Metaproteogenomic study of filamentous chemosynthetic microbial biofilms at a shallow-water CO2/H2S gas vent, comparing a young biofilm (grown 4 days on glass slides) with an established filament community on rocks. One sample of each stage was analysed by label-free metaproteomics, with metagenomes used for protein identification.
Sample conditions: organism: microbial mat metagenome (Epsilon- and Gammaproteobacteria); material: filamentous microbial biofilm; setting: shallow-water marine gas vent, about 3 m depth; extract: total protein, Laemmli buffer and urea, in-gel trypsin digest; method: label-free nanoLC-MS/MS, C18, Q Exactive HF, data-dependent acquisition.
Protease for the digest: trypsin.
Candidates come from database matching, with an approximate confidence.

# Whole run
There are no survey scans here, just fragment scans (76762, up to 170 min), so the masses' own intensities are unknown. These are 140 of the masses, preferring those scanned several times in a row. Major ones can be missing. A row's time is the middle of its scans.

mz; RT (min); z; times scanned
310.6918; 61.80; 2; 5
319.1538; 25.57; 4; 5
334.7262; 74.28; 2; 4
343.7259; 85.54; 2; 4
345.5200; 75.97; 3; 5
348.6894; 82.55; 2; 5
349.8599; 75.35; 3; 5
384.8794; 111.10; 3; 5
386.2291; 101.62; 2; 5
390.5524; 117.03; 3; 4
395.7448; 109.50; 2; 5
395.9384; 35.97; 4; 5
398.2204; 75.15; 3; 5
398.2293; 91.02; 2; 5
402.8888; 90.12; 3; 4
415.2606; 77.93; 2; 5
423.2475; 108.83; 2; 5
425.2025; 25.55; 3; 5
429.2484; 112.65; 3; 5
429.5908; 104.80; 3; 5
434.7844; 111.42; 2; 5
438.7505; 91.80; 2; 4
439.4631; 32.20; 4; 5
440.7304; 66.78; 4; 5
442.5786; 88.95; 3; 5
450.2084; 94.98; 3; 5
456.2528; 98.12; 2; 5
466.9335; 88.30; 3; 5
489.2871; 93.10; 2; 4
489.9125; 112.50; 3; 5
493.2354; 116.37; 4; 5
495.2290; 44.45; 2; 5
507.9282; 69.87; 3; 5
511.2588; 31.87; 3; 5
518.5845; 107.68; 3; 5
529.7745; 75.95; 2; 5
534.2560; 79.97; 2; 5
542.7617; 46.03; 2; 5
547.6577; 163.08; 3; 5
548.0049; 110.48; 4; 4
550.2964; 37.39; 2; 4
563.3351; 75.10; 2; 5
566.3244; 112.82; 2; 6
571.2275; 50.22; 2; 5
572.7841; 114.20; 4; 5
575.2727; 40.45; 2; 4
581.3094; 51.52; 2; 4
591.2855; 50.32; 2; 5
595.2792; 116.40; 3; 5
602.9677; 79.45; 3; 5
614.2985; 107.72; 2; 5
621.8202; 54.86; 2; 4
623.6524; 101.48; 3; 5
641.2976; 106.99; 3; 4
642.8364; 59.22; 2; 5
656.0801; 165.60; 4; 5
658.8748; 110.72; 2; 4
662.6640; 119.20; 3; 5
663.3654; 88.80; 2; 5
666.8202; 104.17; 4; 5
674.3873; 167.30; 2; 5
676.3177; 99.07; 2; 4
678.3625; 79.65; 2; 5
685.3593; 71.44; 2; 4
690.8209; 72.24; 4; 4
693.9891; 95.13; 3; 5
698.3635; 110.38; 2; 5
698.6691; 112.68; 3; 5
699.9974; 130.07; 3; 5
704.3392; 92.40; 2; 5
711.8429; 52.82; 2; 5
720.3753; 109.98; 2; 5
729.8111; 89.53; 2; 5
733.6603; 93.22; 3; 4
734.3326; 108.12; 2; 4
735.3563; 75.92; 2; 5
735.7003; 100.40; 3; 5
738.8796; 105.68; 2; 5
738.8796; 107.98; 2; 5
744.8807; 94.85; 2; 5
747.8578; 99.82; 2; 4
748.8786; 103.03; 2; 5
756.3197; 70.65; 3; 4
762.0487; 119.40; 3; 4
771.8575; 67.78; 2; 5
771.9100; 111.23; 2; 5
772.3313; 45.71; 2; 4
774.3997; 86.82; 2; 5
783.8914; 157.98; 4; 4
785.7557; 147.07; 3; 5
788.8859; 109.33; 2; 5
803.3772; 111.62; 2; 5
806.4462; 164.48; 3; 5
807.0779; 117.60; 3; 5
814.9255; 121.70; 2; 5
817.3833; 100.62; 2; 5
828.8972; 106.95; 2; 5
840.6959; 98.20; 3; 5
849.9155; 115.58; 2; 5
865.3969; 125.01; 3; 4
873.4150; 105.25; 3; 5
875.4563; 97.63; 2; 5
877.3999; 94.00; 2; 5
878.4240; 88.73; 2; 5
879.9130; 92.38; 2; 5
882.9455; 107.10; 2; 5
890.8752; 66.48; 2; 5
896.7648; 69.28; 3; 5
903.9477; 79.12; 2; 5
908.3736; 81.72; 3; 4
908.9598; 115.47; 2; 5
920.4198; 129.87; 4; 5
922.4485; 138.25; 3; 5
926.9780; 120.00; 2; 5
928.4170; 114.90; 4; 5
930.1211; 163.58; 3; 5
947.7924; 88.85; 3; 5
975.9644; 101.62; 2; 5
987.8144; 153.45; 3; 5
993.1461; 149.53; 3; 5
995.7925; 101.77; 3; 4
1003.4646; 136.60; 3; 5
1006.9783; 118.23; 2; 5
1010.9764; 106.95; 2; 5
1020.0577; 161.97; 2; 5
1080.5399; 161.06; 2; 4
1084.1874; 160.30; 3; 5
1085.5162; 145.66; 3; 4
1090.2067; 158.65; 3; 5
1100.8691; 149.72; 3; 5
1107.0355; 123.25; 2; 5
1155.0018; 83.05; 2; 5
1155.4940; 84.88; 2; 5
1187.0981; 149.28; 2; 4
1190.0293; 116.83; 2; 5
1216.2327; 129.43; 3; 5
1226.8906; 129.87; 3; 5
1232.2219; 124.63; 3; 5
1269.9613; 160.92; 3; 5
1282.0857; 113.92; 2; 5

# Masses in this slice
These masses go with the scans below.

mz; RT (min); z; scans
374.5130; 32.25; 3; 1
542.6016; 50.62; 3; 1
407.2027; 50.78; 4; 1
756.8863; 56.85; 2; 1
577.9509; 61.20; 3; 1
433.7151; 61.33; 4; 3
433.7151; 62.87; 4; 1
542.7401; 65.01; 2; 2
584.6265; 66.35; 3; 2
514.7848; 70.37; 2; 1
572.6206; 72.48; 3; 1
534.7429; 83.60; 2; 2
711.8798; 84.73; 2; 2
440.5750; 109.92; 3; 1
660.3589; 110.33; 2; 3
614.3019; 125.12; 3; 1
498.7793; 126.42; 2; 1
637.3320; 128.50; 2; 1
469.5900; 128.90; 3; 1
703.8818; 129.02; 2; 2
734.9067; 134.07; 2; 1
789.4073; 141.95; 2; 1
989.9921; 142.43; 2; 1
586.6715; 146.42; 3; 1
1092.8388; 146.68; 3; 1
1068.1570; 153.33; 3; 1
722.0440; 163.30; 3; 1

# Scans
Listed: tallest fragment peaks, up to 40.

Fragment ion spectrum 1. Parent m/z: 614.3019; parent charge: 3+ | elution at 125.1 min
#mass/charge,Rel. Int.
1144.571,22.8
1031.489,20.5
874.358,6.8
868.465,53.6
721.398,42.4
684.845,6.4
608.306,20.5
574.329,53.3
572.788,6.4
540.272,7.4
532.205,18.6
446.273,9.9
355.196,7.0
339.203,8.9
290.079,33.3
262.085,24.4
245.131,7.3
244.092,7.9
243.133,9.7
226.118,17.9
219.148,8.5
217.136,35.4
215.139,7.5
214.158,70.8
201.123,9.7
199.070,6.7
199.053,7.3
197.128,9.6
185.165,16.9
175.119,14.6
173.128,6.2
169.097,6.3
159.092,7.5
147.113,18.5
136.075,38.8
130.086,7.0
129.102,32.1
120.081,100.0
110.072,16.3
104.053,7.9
Sequences that fit: {"C(+57.02)ELEVGDAVFFGAGNKK": "secure, 99%"}
Interpreted peaks: Imm-F = 120.08 | y1-H2O = 129.10 | y1-NH3 = 130.09 | y1 = 147.11 | internal EL-CO = 215.14 | internal EL = 243.13 | internal GDA = 244.09 | a2 = 262.09 | b2 = 290.08 | y4 = 446.27 | b4 = 532.21 | y6 = 574.33 | y7 = 721.40 | y8 = 868.47 | b8 = 874.36

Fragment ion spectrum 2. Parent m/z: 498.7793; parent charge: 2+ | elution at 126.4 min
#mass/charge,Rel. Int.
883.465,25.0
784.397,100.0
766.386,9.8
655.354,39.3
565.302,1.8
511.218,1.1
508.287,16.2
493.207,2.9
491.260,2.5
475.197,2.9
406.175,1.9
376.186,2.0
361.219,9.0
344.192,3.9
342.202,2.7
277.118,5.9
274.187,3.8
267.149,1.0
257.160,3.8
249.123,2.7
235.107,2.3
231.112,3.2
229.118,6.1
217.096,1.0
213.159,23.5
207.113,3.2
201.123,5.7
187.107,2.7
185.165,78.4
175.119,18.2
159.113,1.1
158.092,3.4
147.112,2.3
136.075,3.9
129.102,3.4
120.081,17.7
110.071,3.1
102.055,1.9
Sequences that fit: {"IVEFFSVR": "secure, 99%"}
Interpreted peaks: Imm-E = 102.06 | Imm-F = 120.08 | y1-NH3 = 158.09 | internal SV-CO = 159.11 | y1 = 175.12 | a2 = 185.17 | internal SV = 187.11 | internal VE-CO = 201.12 | internal FS-CO = 207.11 | b2 = 213.16 | internal FS-H2O = 217.10 | internal VE = 229.12 | internal FS = 235.11 | internal EF-CO = 249.12 | y2-NH3 = 257.16 | y2 = 274.19 | internal EF = 277.12 | b3 = 342.20 | y3-NH3 = 344.19 | y3 = 361.22 | internal VEF = 376.19 | y4-NH3 = 491.26 | y4 = 508.29 | internal EFFS = 511.22 | y5 = 655.35 | y6-H2O = 766.39 | y6 = 784.40 | y7 = 883.47

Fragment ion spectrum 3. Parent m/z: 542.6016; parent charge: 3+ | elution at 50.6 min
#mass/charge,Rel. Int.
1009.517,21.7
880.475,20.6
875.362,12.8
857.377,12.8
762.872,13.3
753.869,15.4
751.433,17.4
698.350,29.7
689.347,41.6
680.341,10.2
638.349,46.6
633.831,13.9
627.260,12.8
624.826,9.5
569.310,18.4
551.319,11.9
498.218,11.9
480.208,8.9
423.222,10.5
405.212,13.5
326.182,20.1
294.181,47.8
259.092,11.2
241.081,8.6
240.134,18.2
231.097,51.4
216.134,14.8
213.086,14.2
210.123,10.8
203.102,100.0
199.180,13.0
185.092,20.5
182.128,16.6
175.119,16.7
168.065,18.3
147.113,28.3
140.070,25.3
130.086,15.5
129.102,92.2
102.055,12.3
Sequences that fit: {"TEEEKEEISKEFK": "secure, 99%"}
Interpreted peaks: Imm-E = 102.06 | y1-H2O = 129.10 | y1-NH3 = 130.09 | y1 = 147.11 | a2 = 203.10 | b2-H2O = 213.09 | internal SK = 216.13 | b2 = 231.10 | internal EE-H2O = 241.08 | internal EE = 259.09 | y2 = 294.18 | y3-H2O = 405.21 | y3 = 423.22 | y4 = 551.32 | y9^2+ = 569.31 | y10-H2O^2+ = 624.83 | y10^2+ = 633.83 | y5 = 638.35 | y11-H2O^2+ = 689.35 | y11^2+ = 698.35 | y6 = 751.43 | y12-H2O^2+ = 753.87 | y12^2+ = 762.87 | b7 = 875.36 | y7 = 880.48 | y8 = 1009.52

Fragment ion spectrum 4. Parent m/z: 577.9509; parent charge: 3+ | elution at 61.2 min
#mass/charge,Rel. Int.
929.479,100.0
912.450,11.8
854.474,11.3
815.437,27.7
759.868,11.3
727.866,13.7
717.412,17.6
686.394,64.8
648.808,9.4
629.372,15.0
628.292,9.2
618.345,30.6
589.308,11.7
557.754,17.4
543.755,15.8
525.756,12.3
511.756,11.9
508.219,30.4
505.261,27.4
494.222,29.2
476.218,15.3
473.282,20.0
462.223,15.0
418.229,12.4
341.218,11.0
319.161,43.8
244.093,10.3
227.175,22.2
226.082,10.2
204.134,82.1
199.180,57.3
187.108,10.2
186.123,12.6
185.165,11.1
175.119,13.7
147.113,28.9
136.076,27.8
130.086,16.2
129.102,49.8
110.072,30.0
Sequences that fit: {"GGVGM(+15.99)HHWHVISVN(+0.98)GK": "probable, 90%", "GGVGMH(+15.99)HWHVISVN(+0.98)GK": "outside chance, 5%"}
Positional isomers that this scan does not fully resolve.
Interpreted peaks, taking the likeliest candidate: Imm-H = 110.07 | y1-H2O = 129.10 | y1-NH3 = 130.09 | y1 = 147.11 | a3 = 186.12 | y2-NH3 = 187.11 | y2 = 204.13 | y3 = 319.16 | y4 = 418.23 | y5 = 505.26 | b9^2+ = 508.22 | b10^2+ = 557.75 | y10^2+ = 589.31 | y6 = 618.35 | b7-CH4SO = 628.29 | b12-H2O^2+ = 648.81 | y7 = 717.41 | y13-CH4SO^2+ = 727.87 | y13^2+ = 759.87 | y8 = 854.47

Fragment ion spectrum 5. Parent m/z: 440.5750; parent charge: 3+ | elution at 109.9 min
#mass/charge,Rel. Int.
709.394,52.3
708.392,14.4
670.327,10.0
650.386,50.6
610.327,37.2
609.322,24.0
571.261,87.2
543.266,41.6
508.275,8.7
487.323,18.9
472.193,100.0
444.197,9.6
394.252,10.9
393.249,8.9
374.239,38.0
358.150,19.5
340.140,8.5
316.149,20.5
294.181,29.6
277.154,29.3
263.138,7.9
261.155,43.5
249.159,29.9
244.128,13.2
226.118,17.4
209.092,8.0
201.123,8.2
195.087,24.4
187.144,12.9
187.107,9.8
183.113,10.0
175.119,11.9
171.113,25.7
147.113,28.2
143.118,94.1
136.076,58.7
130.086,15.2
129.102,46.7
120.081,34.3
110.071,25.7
Sequences that fit: {"HGYNVVYLLNK": "secure, 99%"}
Interpreted peaks: Imm-H = 110.07 | y1-H2O = 129.10 | y1-NH3 = 130.09 | Imm-Y = 136.08 | y1 = 147.11 | b2 = 195.09 | y2-NH3 = 244.13 | internal YL-CO = 249.16 | y2 = 261.16 | internal VY = 263.14 | internal YL = 277.15 | b3-H2O = 340.14 | b3 = 358.15 | y3 = 374.24 | a4 = 444.20 | b4 = 472.19 | y4 = 487.32 | a5 = 543.27 | b5 = 571.26 | y5 = 650.39 | b6 = 670.33

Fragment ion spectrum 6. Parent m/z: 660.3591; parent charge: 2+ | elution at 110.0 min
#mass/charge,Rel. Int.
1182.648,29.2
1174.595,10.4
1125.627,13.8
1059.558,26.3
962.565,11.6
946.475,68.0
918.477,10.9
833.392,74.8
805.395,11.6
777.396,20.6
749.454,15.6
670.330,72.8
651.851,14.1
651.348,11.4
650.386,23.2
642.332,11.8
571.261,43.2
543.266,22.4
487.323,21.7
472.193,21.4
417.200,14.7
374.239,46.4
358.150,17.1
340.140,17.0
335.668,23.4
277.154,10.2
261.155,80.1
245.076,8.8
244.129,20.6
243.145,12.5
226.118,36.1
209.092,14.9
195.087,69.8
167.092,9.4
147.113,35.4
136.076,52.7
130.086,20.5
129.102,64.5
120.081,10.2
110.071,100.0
Same neutral mass as scan 5, in a different charge state and at about the same time. Shared peaks include scan 5's b4, b5, b6, y1, y2, y3, y4 and y5.
Sequences that fit: {"HGYNVVYLLNK": "secure, 99%"}
Interpreted peaks: Imm-H = 110.07 | y1-H2O = 129.10 | y1-NH3 = 130.09 | Imm-Y = 136.08 | y1 = 147.11 | a2 = 167.09 | b2 = 195.09 | y2-H2O = 243.15 | y2-NH3 = 244.13 | y2 = 261.16 | internal YL = 277.15 | b6^2+ = 335.67 | b3-H2O = 340.14 | b3 = 358.15 | y3 = 374.24 | b7^2+ = 417.20 | b4 = 472.19 | y4 = 487.32 | a5 = 543.27 | b5 = 571.26 | a6 = 642.33 | y5 = 650.39 | precursor-H2O^2+ = 651.35 | precursor-H2O^2+ M+1 = 651.85 | b6 = 670.33 | y6 = 749.45 | a7 = 805.40 | b7 = 833.39 | a8 = 918.48 | b8 = 946.48 | y8 = 962.57 | b9 = 1059.56 | y9 = 1125.63 | y10 = 1182.65

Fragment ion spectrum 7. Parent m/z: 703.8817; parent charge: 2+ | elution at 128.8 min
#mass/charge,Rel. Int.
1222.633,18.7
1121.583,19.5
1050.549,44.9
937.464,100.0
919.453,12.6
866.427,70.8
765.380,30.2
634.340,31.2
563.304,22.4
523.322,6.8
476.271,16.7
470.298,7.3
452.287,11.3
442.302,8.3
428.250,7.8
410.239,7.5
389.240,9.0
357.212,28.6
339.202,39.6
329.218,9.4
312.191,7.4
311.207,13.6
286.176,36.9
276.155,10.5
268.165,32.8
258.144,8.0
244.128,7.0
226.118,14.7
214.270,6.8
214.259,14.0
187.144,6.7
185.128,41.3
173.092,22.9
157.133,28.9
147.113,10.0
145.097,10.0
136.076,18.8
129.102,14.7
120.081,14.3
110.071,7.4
Sequences that fit: {"LATALATMASSIEK": "secure, 99%"}
Interpreted peaks: y1-H2O = 129.10 | internal AT-CO = 145.10 | y1 = 147.11 | a2 = 157.13 | internal AT = 173.09 | b2 = 185.13 | internal ATA-H2O = 226.12 | internal ATA = 244.13 | y2-H2O = 258.14 | b3-H2O = 268.17 | y2 = 276.16 | b3 = 286.18 | a4 = 329.22 | b4-H2O = 339.20 | b4 = 357.21 | y3 = 389.24 | a5 = 442.30 | b5-H2O = 452.29 | b5 = 470.30 | y4 = 476.27 | b6-H2O = 523.32 | y5 = 563.30 | y6 = 634.34 | y7 = 765.38 | y8 = 866.43 | y9-H2O = 919.45 | y9 = 937.46 | y10 = 1050.55 | y11 = 1121.58 | y12 = 1222.63

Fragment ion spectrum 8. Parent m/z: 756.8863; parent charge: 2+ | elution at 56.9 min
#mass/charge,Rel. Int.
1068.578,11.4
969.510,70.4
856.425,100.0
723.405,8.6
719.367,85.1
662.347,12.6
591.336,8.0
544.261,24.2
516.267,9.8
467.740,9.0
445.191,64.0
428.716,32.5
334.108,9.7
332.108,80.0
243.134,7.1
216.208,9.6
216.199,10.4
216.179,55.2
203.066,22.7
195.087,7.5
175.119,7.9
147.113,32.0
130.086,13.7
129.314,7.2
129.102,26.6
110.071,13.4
Sequences that fit: {"SDELVLHGGGNTSVK": "secure, 99%"}
Interpreted peaks: Imm-H = 110.07 | y1-H2O = 129.10 | y1-NH3 = 130.09 | y1 = 147.11 | internal HG = 195.09 | b2 = 203.07 | internal EL = 243.13 | b3 = 332.11 | y9^2+ = 428.72 | b4 = 445.19 | a5 = 516.27 | b5 = 544.26 | y12^2+ = 591.34 | y7 = 662.35 | y8 = 719.37 | y9 = 856.43 | y10 = 969.51 | y11 = 1068.58

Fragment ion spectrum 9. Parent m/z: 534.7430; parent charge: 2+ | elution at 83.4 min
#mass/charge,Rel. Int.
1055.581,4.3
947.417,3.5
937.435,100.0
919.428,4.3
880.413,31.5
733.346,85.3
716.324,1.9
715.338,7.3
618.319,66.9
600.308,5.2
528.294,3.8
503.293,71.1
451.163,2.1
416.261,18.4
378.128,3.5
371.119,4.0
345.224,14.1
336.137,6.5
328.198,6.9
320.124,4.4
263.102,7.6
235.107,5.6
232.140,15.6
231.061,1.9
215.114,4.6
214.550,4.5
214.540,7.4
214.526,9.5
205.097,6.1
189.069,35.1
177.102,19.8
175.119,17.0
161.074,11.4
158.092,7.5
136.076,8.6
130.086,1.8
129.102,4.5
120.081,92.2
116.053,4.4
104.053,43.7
Sequences that fit: {"MGFDDSALGR": "secure, 99%"}
Interpreted peaks: Imm-M = 104.05 | Imm-F = 120.08 | y1-NH3 = 158.09 | a2 = 161.07 | y1 = 175.12 | internal GF-CO = 177.10 | b2 = 189.07 | internal GF = 205.10 | y2-NH3 = 215.11 | internal DD = 231.06 | y2 = 232.14 | internal FD-CO = 235.11 | internal FD = 263.10 | internal GFD = 320.12 | y3-NH3 = 328.20 | b3 = 336.14 | y3 = 345.22 | internal FDD = 378.13 | y4 = 416.26 | b4 = 451.16 | y5 = 503.29 | y6-H2O = 600.31 | y6 = 618.32 | y7-H2O = 715.34 | y7-NH3 = 716.32 | y7 = 733.35 | y8 = 880.41 | y9-H2O = 919.43 | y9 = 937.44

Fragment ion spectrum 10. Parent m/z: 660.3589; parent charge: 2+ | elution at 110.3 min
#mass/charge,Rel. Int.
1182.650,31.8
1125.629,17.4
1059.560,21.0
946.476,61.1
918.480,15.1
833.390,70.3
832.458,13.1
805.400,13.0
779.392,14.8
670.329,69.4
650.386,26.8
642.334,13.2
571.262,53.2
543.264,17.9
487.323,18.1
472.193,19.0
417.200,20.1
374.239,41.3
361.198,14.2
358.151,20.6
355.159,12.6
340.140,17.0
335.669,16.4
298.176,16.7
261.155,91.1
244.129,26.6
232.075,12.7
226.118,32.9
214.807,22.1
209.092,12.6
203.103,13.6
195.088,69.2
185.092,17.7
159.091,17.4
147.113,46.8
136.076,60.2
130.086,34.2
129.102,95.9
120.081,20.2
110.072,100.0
Same neutral mass as scan 5, at another charge and at about the same time. The peaks in common include scan 5's b4, b5, b6, y1, y2, y3, y4 and y5.
Sequences that fit: {"HGYNVVYLLNK": "secure, 99%"}
Interpreted peaks: Imm-H = 110.07 | y1-H2O = 129.10 | y1-NH3 = 130.09 | Imm-Y = 136.08 | y1 = 147.11 | b2 = 195.09 | y2-NH3 = 244.13 | y2 = 261.16 | b6^2+ = 335.67 | b3-H2O = 340.14 | b3 = 358.15 | y3 = 374.24 | b7^2+ = 417.20 | b4 = 472.19 | y4 = 487.32 | a5 = 543.26 | b5 = 571.26 | a6 = 642.33 | y5 = 650.39 | b6 = 670.33 | a7 = 805.40 | b7 = 833.39 | a8 = 918.48 | b8 = 946.48 | b9 = 1059.56 | y9 = 1125.63 | y10 = 1182.65

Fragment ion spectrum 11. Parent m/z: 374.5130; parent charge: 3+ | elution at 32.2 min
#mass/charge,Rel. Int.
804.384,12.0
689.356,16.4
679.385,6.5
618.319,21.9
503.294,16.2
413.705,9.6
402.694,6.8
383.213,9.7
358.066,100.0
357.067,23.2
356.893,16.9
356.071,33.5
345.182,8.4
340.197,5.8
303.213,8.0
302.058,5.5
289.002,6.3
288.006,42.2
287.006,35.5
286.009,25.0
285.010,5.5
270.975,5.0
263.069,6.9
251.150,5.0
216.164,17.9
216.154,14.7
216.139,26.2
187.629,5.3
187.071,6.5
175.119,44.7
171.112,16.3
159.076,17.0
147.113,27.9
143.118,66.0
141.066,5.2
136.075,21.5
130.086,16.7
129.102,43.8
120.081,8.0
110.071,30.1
Sequences that fit: {"GLM(+15.99)DADEAKR": "secure, 99%"}
Interpreted peaks: a2 = 143.12 | b2 = 171.11 | y1 = 175.12 | y3^2+ = 187.63 | y2 = 303.21 | y6^2+ = 345.18 | y7^2+ = 402.69 | y4 = 503.29 | y5 = 618.32 | y6 = 689.36 | y7 = 804.38

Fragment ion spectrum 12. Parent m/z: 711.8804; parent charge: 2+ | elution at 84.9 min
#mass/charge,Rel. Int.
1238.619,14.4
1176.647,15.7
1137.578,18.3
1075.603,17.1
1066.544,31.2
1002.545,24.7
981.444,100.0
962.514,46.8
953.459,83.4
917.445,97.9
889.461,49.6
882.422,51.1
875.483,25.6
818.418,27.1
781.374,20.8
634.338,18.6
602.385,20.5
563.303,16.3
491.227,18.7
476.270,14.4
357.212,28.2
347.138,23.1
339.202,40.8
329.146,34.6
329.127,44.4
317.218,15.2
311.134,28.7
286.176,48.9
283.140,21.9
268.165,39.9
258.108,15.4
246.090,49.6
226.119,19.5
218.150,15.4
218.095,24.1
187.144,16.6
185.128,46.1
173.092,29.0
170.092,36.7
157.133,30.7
Relative to scan 7, this peptide measures about 16.00 Da heavier. Shared peaks include scan 7's b2, b3, b4, y4, y5 and y6. Moved by the same mass: scan 7's y7 to 781.37, y8 to 882.42, y9 to 953.46, y10 to 1066.54, y11 to 1137.58.
Sequences that fit: {"LATALATM(+15.99)ASSIEK": "secure, 99%"}
Interpreted peaks: a2 = 157.13 | b2 = 185.13 | b3-H2O = 268.17 | b3 = 286.18 | b4-H2O = 339.20 | b4 = 357.21 | y4 = 476.27 | y5 = 563.30 | y6 = 634.34 | y7 = 781.37 | y8-CH4SO = 818.42 | y8 = 882.42 | y9-CH4SO = 889.46 | y9 = 953.46 | y10-CH4SO = 1002.55 | y10 = 1066.54 | y11 = 1137.58 | y12 = 1238.62

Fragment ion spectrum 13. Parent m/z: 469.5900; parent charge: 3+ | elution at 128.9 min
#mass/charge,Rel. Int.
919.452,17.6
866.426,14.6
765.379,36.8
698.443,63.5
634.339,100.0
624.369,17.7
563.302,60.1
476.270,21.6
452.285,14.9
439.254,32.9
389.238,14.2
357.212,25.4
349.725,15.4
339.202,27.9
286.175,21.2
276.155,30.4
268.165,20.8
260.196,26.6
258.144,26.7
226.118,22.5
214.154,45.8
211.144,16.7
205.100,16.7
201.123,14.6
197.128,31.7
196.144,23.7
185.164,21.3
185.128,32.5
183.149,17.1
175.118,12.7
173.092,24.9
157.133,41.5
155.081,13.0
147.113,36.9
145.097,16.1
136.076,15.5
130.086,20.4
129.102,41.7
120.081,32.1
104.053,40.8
Same neutral mass as scan 7, at another charge and at about the same time. The peaks in common include scan 7's y1, y2, y3, y4, y5, y6, y7 and y8.
Sequences that fit: {"LATALATMASSIEK": "secure, 99%"}
Interpreted peaks: Imm-M = 104.05 | y1-H2O = 129.10 | y1-NH3 = 130.09 | internal AT-CO = 145.10 | y1 = 147.11 | internal AT-H2O = 155.08 | a2 = 157.13 | internal AT = 173.09 | b2 = 185.13 | internal SI = 201.12 | y2-H2O = 258.14 | b3-H2O = 268.17 | y2 = 276.16 | b3 = 286.18 | b4-H2O = 339.20 | b4 = 357.21 | y3 = 389.24 | b5-H2O = 452.29 | y4 = 476.27 | y5 = 563.30 | b7-H2O = 624.37 | y6 = 634.34 | y7 = 765.38 | y8 = 866.43 | y9-H2O = 919.45

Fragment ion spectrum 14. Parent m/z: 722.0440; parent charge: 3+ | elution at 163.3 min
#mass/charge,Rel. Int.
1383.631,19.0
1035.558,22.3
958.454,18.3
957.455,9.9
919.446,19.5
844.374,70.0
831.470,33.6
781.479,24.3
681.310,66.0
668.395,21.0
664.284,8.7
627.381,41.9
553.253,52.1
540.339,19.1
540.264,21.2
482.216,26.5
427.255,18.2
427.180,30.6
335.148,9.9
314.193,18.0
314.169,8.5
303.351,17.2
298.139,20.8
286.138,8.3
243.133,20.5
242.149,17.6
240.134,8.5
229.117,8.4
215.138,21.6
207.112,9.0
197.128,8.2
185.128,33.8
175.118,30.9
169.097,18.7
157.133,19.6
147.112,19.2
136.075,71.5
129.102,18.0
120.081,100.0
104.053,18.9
Sequences that fit: {"ALLELQLPAEELYQAFC(+57.02)R": "secure, 98%"}
Interpreted peaks: Imm-F = 120.08 | Imm-Y = 136.08 | a2 = 157.13 | internal PA = 169.10 | y1 = 175.12 | b2 = 185.13 | internal LE-CO = 215.14 | internal LQ = 242.15 | internal LE = 243.13 | internal PAE = 298.14 | y2 = 335.15 | internal PAEE = 427.18 | b4 = 427.26 | y3 = 482.22 | internal PAEEL = 540.26 | b5 = 540.34 | y4 = 553.25 | y5-NH3 = 664.28 | b6 = 668.40 | y5 = 681.31 | b7 = 781.48 | y6 = 844.37 | y7 = 957.46 | y11 = 1383.63

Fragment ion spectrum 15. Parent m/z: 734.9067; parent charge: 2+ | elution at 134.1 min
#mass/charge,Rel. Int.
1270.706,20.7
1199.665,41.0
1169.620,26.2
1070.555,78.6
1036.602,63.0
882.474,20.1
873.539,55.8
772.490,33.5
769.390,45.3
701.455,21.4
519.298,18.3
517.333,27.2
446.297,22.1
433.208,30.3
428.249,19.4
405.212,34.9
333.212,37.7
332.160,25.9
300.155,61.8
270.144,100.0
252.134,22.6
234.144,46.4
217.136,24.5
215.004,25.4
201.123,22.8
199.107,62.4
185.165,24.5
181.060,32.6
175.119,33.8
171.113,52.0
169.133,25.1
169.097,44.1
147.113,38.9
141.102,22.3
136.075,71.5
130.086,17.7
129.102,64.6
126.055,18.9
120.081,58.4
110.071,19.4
Sequences that fit: {"TPAYYTAAIAIVSK": "secure, 99%"}
Interpreted peaks: y1-H2O = 129.10 | y1-NH3 = 130.09 | Imm-Y = 136.08 | internal PA-CO = 141.10 | y1 = 147.11 | internal PA = 169.10 | a2 = 171.11 | b2 = 199.11 | y2 = 234.14 | b3-H2O = 252.13 | b3 = 270.14 | internal PAY = 332.16 | y3 = 333.21 | a4 = 405.21 | b4 = 433.21 | y4 = 446.30 | y5 = 517.33 | y7 = 701.46 | y8 = 772.49 | y9 = 873.54 | y10 = 1036.60 | y11 = 1199.67 | y12 = 1270.71

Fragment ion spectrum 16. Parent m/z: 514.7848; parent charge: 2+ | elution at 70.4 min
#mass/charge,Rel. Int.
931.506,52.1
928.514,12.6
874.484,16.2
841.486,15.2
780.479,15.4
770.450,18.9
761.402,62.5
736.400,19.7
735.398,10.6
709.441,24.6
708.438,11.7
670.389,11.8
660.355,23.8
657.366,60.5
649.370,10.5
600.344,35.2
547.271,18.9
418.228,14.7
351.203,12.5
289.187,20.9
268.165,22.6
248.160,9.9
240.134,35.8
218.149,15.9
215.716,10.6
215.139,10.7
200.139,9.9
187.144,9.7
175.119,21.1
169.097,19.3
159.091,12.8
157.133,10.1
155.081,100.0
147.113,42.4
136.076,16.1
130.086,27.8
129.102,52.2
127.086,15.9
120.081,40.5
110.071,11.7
Sequences that fit: {"(+26.02)-AGITLEEAAK": "probable, 85%", "anything else": "outside chance, 15%"}
Interpreted peaks: a2 = 127.09 | y1-H2O = 129.10 | y1-NH3 = 130.09 | y1 = 147.11 | b2 = 155.08 | internal IT-CO = 187.14 | y2-H2O = 200.14 | internal IT = 215.14 | y2 = 218.15 | b3 = 268.17 | y3 = 289.19 | b4-H2O = 351.20 | y4 = 418.23 | y5 = 547.27 | y6 = 660.36 | y7 = 761.40 | y8 = 874.48 | y9 = 931.51

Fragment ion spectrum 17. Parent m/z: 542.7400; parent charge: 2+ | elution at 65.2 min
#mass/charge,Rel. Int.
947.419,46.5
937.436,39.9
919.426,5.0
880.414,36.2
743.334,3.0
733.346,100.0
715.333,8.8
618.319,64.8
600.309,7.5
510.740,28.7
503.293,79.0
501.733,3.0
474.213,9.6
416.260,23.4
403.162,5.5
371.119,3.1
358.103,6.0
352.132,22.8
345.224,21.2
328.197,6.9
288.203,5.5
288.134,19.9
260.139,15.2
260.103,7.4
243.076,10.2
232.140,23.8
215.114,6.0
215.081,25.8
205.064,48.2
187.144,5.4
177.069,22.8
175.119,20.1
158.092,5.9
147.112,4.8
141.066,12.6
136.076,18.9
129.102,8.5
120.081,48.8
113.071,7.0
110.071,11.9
Relative to scan 9, this peptide measures about 15.99 Da heavier. The peaks in common include scan 9's y2, y3, y4, y5, y6, y7, y8 and y9. Moved by the same mass: scan 9's b2 to 205.06, b3 to 352.13.
Sequences that fit: {"M(+15.99)GFDDSALGR": "secure, 99%"}
Interpreted peaks: Imm-F = 120.08 | b2-CH4SO = 141.07 | y1-NH3 = 158.09 | y1 = 175.12 | a2 = 177.07 | b2 = 205.06 | y2-NH3 = 215.11 | y2 = 232.14 | b3-CH4SO = 288.13 | y3-NH3 = 328.20 | y3 = 345.22 | b3 = 352.13 | b4-CH4SO = 403.16 | y4 = 416.26 | y5 = 503.29 | precursor-CH4SO^2+ = 510.74 | y6-H2O = 600.31 | y6 = 618.32 | y7-H2O = 715.33 | y7 = 733.35 | y8 = 880.41 | y9-H2O = 919.43 | y9 = 937.44

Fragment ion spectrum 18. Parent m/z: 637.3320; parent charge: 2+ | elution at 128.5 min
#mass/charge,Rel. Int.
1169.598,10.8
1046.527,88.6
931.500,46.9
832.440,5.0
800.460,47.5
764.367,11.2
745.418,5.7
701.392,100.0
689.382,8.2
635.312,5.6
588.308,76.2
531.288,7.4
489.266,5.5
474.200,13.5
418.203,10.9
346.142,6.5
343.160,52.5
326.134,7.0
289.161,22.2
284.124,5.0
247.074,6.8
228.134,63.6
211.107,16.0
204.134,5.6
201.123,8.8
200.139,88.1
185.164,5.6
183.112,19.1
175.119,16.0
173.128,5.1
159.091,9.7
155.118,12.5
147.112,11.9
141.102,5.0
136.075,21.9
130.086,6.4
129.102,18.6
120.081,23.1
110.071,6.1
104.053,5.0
Sequences that fit: {"NLDMVLGLENR": "secure, 99%"}
Interpreted peaks: Imm-M = 104.05 | y1 = 175.12 | a2 = 200.14 | b2-NH3 = 211.11 | b2 = 228.13 | internal DM = 247.07 | y2 = 289.16 | b3-NH3 = 326.13 | b3 = 343.16 | internal DMV = 346.14 | y3 = 418.20 | b4 = 474.20 | y4 = 531.29 | y5 = 588.31 | y6 = 701.39 | y7 = 800.46 | y8 = 931.50 | y9 = 1046.53

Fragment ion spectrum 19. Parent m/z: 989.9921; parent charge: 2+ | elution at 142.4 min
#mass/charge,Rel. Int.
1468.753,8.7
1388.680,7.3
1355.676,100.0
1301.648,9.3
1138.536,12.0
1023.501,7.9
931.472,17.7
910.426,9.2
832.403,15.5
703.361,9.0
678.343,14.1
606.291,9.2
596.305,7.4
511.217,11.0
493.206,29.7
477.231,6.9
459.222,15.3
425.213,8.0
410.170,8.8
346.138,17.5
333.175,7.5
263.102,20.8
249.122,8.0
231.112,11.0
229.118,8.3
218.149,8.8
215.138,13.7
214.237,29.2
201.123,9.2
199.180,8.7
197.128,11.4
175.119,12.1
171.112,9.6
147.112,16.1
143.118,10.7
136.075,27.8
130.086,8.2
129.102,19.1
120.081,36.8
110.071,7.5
Sequences that fit: {"FDFTLPNNVVEQEIDAK": "secure, 99%"}
Interpreted peaks: Imm-F = 120.08 | y1-H2O = 129.10 | y1-NH3 = 130.09 | y1 = 147.11 | internal TL-H2O = 197.13 | y2-NH3 = 201.12 | internal TL = 215.14 | y2 = 218.15 | internal VE = 229.12 | internal FT-H2O = 231.11 | internal FT = 249.12 | b2 = 263.10 | y3 = 333.18 | b3 = 410.17 | internal PNNV = 425.21 | internal DFTL = 477.23 | b4-H2O = 493.21 | b4 = 511.22 | b5-H2O = 606.29 | y12^2+ = 678.34 | y6 = 703.36 | y7 = 832.40 | y8 = 931.47 | y12 = 1355.68 | y13 = 1468.75

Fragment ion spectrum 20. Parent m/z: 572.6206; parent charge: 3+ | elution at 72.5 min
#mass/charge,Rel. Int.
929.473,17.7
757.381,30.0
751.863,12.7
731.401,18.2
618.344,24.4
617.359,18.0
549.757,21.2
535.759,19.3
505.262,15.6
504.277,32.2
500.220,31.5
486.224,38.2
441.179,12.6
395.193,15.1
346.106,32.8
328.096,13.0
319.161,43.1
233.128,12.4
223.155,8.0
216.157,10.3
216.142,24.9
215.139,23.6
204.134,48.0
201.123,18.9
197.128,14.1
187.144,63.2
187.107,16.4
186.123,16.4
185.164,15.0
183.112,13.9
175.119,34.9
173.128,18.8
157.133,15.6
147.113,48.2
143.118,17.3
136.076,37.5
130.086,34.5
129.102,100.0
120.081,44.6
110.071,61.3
Against scan 4, the neutral mass is about 15.99 Da lighter. Recurring here: scan 4's y1, y2, y3, y5 and y6. Shifted by that mass, divided by the ion's charge: scan 4's b9^2+ to 500.22, b10^2+ to 549.76, y13^2+ to 751.86.
Sequences that fit: {"GGVGMHHWHVISVN(+0.98)GK": "probable, 90%"}
Interpreted peaks: Imm-H = 110.07 | y1-H2O = 129.10 | y1-NH3 = 130.09 | y1 = 147.11 | a3 = 186.12 | y2-NH3 = 187.11 | y2 = 204.13 | y3 = 319.16 | b9^2+ = 500.22 | y5 = 505.26 | b10^2+ = 549.76 | y6 = 618.34 | y13^2+ = 751.86

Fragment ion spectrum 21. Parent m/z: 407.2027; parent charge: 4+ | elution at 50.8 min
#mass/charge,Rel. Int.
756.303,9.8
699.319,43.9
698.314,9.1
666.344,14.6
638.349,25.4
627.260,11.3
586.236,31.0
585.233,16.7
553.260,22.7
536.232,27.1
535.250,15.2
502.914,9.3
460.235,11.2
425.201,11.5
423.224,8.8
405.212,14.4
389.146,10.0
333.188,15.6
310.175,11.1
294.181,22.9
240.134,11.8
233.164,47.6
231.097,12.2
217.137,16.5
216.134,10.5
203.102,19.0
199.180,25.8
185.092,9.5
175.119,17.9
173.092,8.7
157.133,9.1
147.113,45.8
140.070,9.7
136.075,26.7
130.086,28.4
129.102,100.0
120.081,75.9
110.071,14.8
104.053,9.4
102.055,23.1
Same neutral mass as scan 3, in a different charge state and at about the same time. The peaks in common include that scan's b2, y1, y2, y3 and y5.
Sequences that fit: {"TEEEKEEISKEFK": "probable, 90%"}
Interpreted peaks: Imm-E = 102.06 | Imm-F = 120.08 | y1-H2O = 129.10 | y1-NH3 = 130.09 | y1 = 147.11 | a2 = 203.10 | b2 = 231.10 | y2 = 294.18 | y3-H2O = 405.21 | y3 = 423.22 | y5 = 638.35

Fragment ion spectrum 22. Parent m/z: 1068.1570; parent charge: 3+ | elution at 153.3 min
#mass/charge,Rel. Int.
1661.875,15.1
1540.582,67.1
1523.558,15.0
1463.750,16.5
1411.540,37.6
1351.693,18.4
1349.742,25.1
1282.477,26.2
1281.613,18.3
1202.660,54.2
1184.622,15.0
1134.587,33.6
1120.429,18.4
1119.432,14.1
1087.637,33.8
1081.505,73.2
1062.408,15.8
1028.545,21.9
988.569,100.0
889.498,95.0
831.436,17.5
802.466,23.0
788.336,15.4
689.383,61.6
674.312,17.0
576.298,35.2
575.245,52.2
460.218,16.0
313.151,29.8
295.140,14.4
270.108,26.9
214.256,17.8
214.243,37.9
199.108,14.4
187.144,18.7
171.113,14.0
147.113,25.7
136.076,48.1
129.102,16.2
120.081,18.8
Sequences that fit: {"DWFTHTNC(+57.02)GYEEPSN(+0.98)FDVVSILKDSIK": "favoured, 80%", "DWFTHTNC(+57.02)GYEEPSNFDVVSILKDSIK isolated at M+1": "outside chance, 5%"}
Deamidation and a 13C precursor both add about 1 Da.
Interpreted peaks, taking the likeliest candidate: Imm-F = 120.08 | y1-H2O = 129.10 | Imm-Y = 136.08 | y1 = 147.11 | b6 = 788.34 | b8 = 1062.41 | b9 = 1119.43 | b9 M+1 = 1120.43 | b11 = 1411.54 | b12-NH3 = 1523.56 | b12 = 1540.58

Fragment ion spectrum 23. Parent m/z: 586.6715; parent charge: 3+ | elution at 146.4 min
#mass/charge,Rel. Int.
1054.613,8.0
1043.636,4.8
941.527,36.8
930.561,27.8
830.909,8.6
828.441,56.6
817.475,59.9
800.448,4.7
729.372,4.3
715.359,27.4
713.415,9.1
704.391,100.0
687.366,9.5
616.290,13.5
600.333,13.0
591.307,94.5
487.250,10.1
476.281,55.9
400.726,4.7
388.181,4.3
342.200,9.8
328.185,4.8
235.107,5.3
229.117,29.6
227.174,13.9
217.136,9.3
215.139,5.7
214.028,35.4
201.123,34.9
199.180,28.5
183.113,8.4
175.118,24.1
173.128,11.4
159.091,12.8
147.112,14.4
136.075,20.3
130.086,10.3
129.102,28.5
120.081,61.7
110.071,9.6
Sequences that fit: {"VESGKDVIILLDSITR": "secure, 99%"}
Interpreted peaks: y1 = 175.12 | internal II-CO = 199.18 | a2 = 201.12 | internal IT = 215.14 | internal II = 227.17 | b2 = 229.12 | internal DVI = 328.19 | internal LLD = 342.20 | internal SGKD = 388.18 | y7-NH3^2+ = 400.73 | y4 = 476.28 | y5 = 591.31 | b6 = 616.29 | y6-NH3 = 687.37 | y6 = 704.39 | y13-NH3^2+ = 713.42 | b7 = 715.36 | y7-NH3 = 800.45 | y7 = 817.48 | b8 = 828.44 | y8 = 930.56 | b9 = 941.53 | y9 = 1043.64 | b10 = 1054.61

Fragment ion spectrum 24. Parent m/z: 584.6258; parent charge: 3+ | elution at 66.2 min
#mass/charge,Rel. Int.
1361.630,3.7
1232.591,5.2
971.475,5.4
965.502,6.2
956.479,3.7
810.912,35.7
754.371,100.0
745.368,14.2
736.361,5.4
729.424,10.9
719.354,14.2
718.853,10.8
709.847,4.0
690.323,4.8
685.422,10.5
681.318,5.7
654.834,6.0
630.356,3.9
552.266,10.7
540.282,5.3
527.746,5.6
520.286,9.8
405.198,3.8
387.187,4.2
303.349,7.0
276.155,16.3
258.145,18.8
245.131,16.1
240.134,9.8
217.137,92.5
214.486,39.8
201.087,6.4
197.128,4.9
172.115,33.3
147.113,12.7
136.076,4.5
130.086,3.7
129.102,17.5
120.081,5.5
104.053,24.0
Sequences that fit: {"MLAENIDREKFEEK": "secure, 99%"}
Interpreted peaks: Imm-M = 104.05 | Imm-F = 120.08 | y1-H2O = 129.10 | y1-NH3 = 130.09 | y1 = 147.11 | internal AE = 201.09 | a2 = 217.14 | b2 = 245.13 | y2-H2O = 258.15 | y2 = 276.16 | y3-H2O = 387.19 | y3 = 405.20 | y4 = 552.27 | y11-H2O^2+ = 709.85 | y11^2+ = 718.85 | y11^2+ M+1 = 719.35 | y12-H2O^2+ = 745.37 | y12^2+ = 754.37 | y13^2+ = 810.91 | y7 = 965.50

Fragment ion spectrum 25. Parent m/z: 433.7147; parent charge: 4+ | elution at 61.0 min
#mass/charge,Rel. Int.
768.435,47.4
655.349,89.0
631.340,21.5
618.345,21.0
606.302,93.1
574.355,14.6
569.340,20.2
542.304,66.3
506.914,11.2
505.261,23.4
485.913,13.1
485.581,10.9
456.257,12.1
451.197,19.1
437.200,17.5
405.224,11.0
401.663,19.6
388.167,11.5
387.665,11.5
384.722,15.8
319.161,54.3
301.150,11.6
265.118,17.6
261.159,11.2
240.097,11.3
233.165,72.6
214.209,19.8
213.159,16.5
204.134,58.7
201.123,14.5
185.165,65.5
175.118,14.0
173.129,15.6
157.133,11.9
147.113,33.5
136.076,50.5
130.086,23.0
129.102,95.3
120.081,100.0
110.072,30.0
The same neutral mass as scan 4, in a different charge state and at about the same time. Recurring here: that scan's y1, y2, y3, y5 and y6.
Sequences that fit: {"GGVGM(+15.99)HHWHVISVN(+0.98)GK": "favoured, 70%", "GGVGMHHW(+15.99)HVISVN(+0.98)GK": "outside chance, 10%", "anything else": "outside chance, 20%"}
Positional isomers that this scan does not fully resolve.
Interpreted peaks, taking the likeliest candidate: Imm-H = 110.07 | y1-H2O = 129.10 | y1-NH3 = 130.09 | y1 = 147.11 | y2 = 204.13 | y3-H2O = 301.15 | y3 = 319.16 | y5 = 505.26 | y13^3+ = 506.91 | y6 = 618.35

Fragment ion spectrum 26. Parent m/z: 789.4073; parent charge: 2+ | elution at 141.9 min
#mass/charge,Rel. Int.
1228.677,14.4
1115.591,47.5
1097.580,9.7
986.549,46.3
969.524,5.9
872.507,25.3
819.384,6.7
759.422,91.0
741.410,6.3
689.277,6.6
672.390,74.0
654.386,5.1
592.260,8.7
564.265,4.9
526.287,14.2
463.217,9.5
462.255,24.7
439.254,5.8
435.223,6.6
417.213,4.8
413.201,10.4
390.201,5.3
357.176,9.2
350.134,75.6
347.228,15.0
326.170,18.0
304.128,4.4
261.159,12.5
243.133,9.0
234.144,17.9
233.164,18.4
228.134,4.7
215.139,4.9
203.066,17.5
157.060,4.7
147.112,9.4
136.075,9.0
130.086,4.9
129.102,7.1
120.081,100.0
Sequences that fit: {"SDFLENLSPIDLSK": "secure, 99%"}
Interpreted peaks: Imm-F = 120.08 | y1-H2O = 129.10 | y1-NH3 = 130.09 | y1 = 147.11 | b2 = 203.07 | internal LE-CO = 215.14 | internal NL = 228.13 | internal FL-CO = 233.16 | y2 = 234.14 | internal LE = 243.13 | internal FL = 261.16 | internal PID = 326.17 | y3 = 347.23 | b3 = 350.13 | internal LEN = 357.18 | internal FLE = 390.20 | internal SPID = 413.20 | a4 = 435.22 | internal PIDL = 439.25 | y4 = 462.26 | b4 = 463.22 | internal PIDLS = 526.29 | a5 = 564.27 | b5 = 592.26 | y6-H2O = 654.39 | y6 = 672.39 | b6-NH3 = 689.28 | y7-H2O = 741.41 | y7 = 759.42 | b7 = 819.38 | y8 = 872.51 | y9-NH3 = 969.52 | y9 = 986.55 | y10-H2O = 1097.58 | y10 = 1115.59 | y11 = 1228.68

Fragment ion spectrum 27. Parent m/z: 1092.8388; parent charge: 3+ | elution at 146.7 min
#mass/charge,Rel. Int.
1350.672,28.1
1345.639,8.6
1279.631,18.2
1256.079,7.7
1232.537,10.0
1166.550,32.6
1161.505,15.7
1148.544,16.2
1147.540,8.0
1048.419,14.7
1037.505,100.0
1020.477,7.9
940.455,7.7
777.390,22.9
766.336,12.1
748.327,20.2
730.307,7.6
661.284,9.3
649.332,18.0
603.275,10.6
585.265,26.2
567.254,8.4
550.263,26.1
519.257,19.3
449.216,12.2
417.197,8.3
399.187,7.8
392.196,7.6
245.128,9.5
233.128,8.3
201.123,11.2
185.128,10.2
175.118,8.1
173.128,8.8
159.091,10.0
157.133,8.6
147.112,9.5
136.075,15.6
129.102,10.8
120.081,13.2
Sequences that fit: {"SIDTWYPEFGTESGN(+0.98)GAIAIEPYGAVTNMGK": "probable, 90%"}
Interpreted peaks: Imm-F = 120.08 | y1-H2O = 129.10 | Imm-Y = 136.08 | y1 = 147.11 | internal AI-CO = 157.13 | Imm-W = 159.09 | a2 = 173.13 | internal AI = 185.13 | b2 = 201.12 | b4-H2O = 399.19 | b4 = 417.20 | y4 = 449.22 | y10^2+ = 519.26 | y5 = 550.26 | b5-H2O = 585.27 | b5 = 603.28 | y6 = 649.33 | internal PEFGTE = 661.28 | b6-H2O = 748.33 | b6 = 766.34 | y8 = 777.39 | y9 = 940.46 | y10-NH3 = 1020.48 | y10 = 1037.51 | y11-H2O = 1148.54 | y11 = 1166.55 | y25^2+ = 1256.08 | y12 = 1279.63 | y13 = 1350.67

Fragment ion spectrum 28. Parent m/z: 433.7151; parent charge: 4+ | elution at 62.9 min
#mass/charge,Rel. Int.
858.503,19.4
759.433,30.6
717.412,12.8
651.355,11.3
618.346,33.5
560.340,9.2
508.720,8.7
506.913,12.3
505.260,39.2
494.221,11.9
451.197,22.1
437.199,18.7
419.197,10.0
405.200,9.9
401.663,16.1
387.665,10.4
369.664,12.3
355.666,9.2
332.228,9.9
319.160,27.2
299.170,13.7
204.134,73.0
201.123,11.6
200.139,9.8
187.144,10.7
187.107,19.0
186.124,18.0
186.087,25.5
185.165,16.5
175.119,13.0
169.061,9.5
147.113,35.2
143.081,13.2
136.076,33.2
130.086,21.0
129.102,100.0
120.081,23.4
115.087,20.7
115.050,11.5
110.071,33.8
The same neutral mass as scan 4, at another charge, but 2 min later. Recurring here: scan 4's y1, y2, y3, y5, y6 and y7.
Sequences that fit: {"GGVGM(+15.99)HHWHVISVN(+0.98)GK": "favoured, 75%", "GGVGMHHW(+15.99)HVISVN(+0.98)GK": "outside chance, 10%", "anything else": "outside chance, 15%"}
Positional isomers that this scan does not fully resolve.
Interpreted peaks, taking the likeliest candidate: Imm-H = 110.07 | b2 = 115.05 | y1-H2O = 129.10 | y1-NH3 = 130.09 | y1 = 147.11 | a3 = 186.12 | y2-NH3 = 187.11 | y2 = 204.13 | y3 = 319.16 | y14^4+ = 405.20 | y5 = 505.26 | y13^3+ = 506.91 | y6 = 618.35 | y7 = 717.41

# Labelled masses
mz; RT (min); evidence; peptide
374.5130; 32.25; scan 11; GLM(+15.99)DADEAKR
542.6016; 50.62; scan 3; TEEEKEEISKEFK
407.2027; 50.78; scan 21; TEEEKEEISKEFK
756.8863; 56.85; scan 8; SDELVLHGGGNTSVK
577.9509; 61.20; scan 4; GGVGM(+15.99)HHWHVISVN(+0.98)GK (site uncertain)
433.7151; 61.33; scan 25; GGVGM(+15.99)HHWHVISVN(+0.98)GK (uncertain)
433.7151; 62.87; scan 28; GGVGM(+15.99)HHWHVISVN(+0.98)GK (site uncertain)
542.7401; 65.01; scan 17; M(+15.99)GFDDSALGR
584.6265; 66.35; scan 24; MLAENIDREKFEEK
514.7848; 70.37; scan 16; (+26.02)-AGITLEEAAK
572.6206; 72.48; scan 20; GGVGMHHWHVISVN(+0.98)GK
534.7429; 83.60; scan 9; MGFDDSALGR
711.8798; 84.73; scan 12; LATALATM(+15.99)ASSIEK
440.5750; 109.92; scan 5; HGYNVVYLLNK
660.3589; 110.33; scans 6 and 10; HGYNVVYLLNK
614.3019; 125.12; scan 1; C(+57.02)ELEVGDAVFFGAGNKK
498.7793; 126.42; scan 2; IVEFFSVR
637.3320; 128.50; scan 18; NLDMVLGLENR
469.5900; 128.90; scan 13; LATALATMASSIEK
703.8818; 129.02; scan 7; LATALATMASSIEK
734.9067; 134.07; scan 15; TPAYYTAAIAIVSK
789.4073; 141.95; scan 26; SDFLENLSPIDLSK
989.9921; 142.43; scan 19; FDFTLPNNVVEQEIDAK
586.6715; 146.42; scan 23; VESGKDVIILLDSITR
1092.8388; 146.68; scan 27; SIDTWYPEFGTESGN(+0.98)GAIAIEPYGAVTNMGK
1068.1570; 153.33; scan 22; DWFTHTNC(+57.02)GYEEPSN(+0.98)FDVVSILKDSIK (uncertain)
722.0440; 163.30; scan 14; ALLELQLPAEELYQAFC(+57.02)R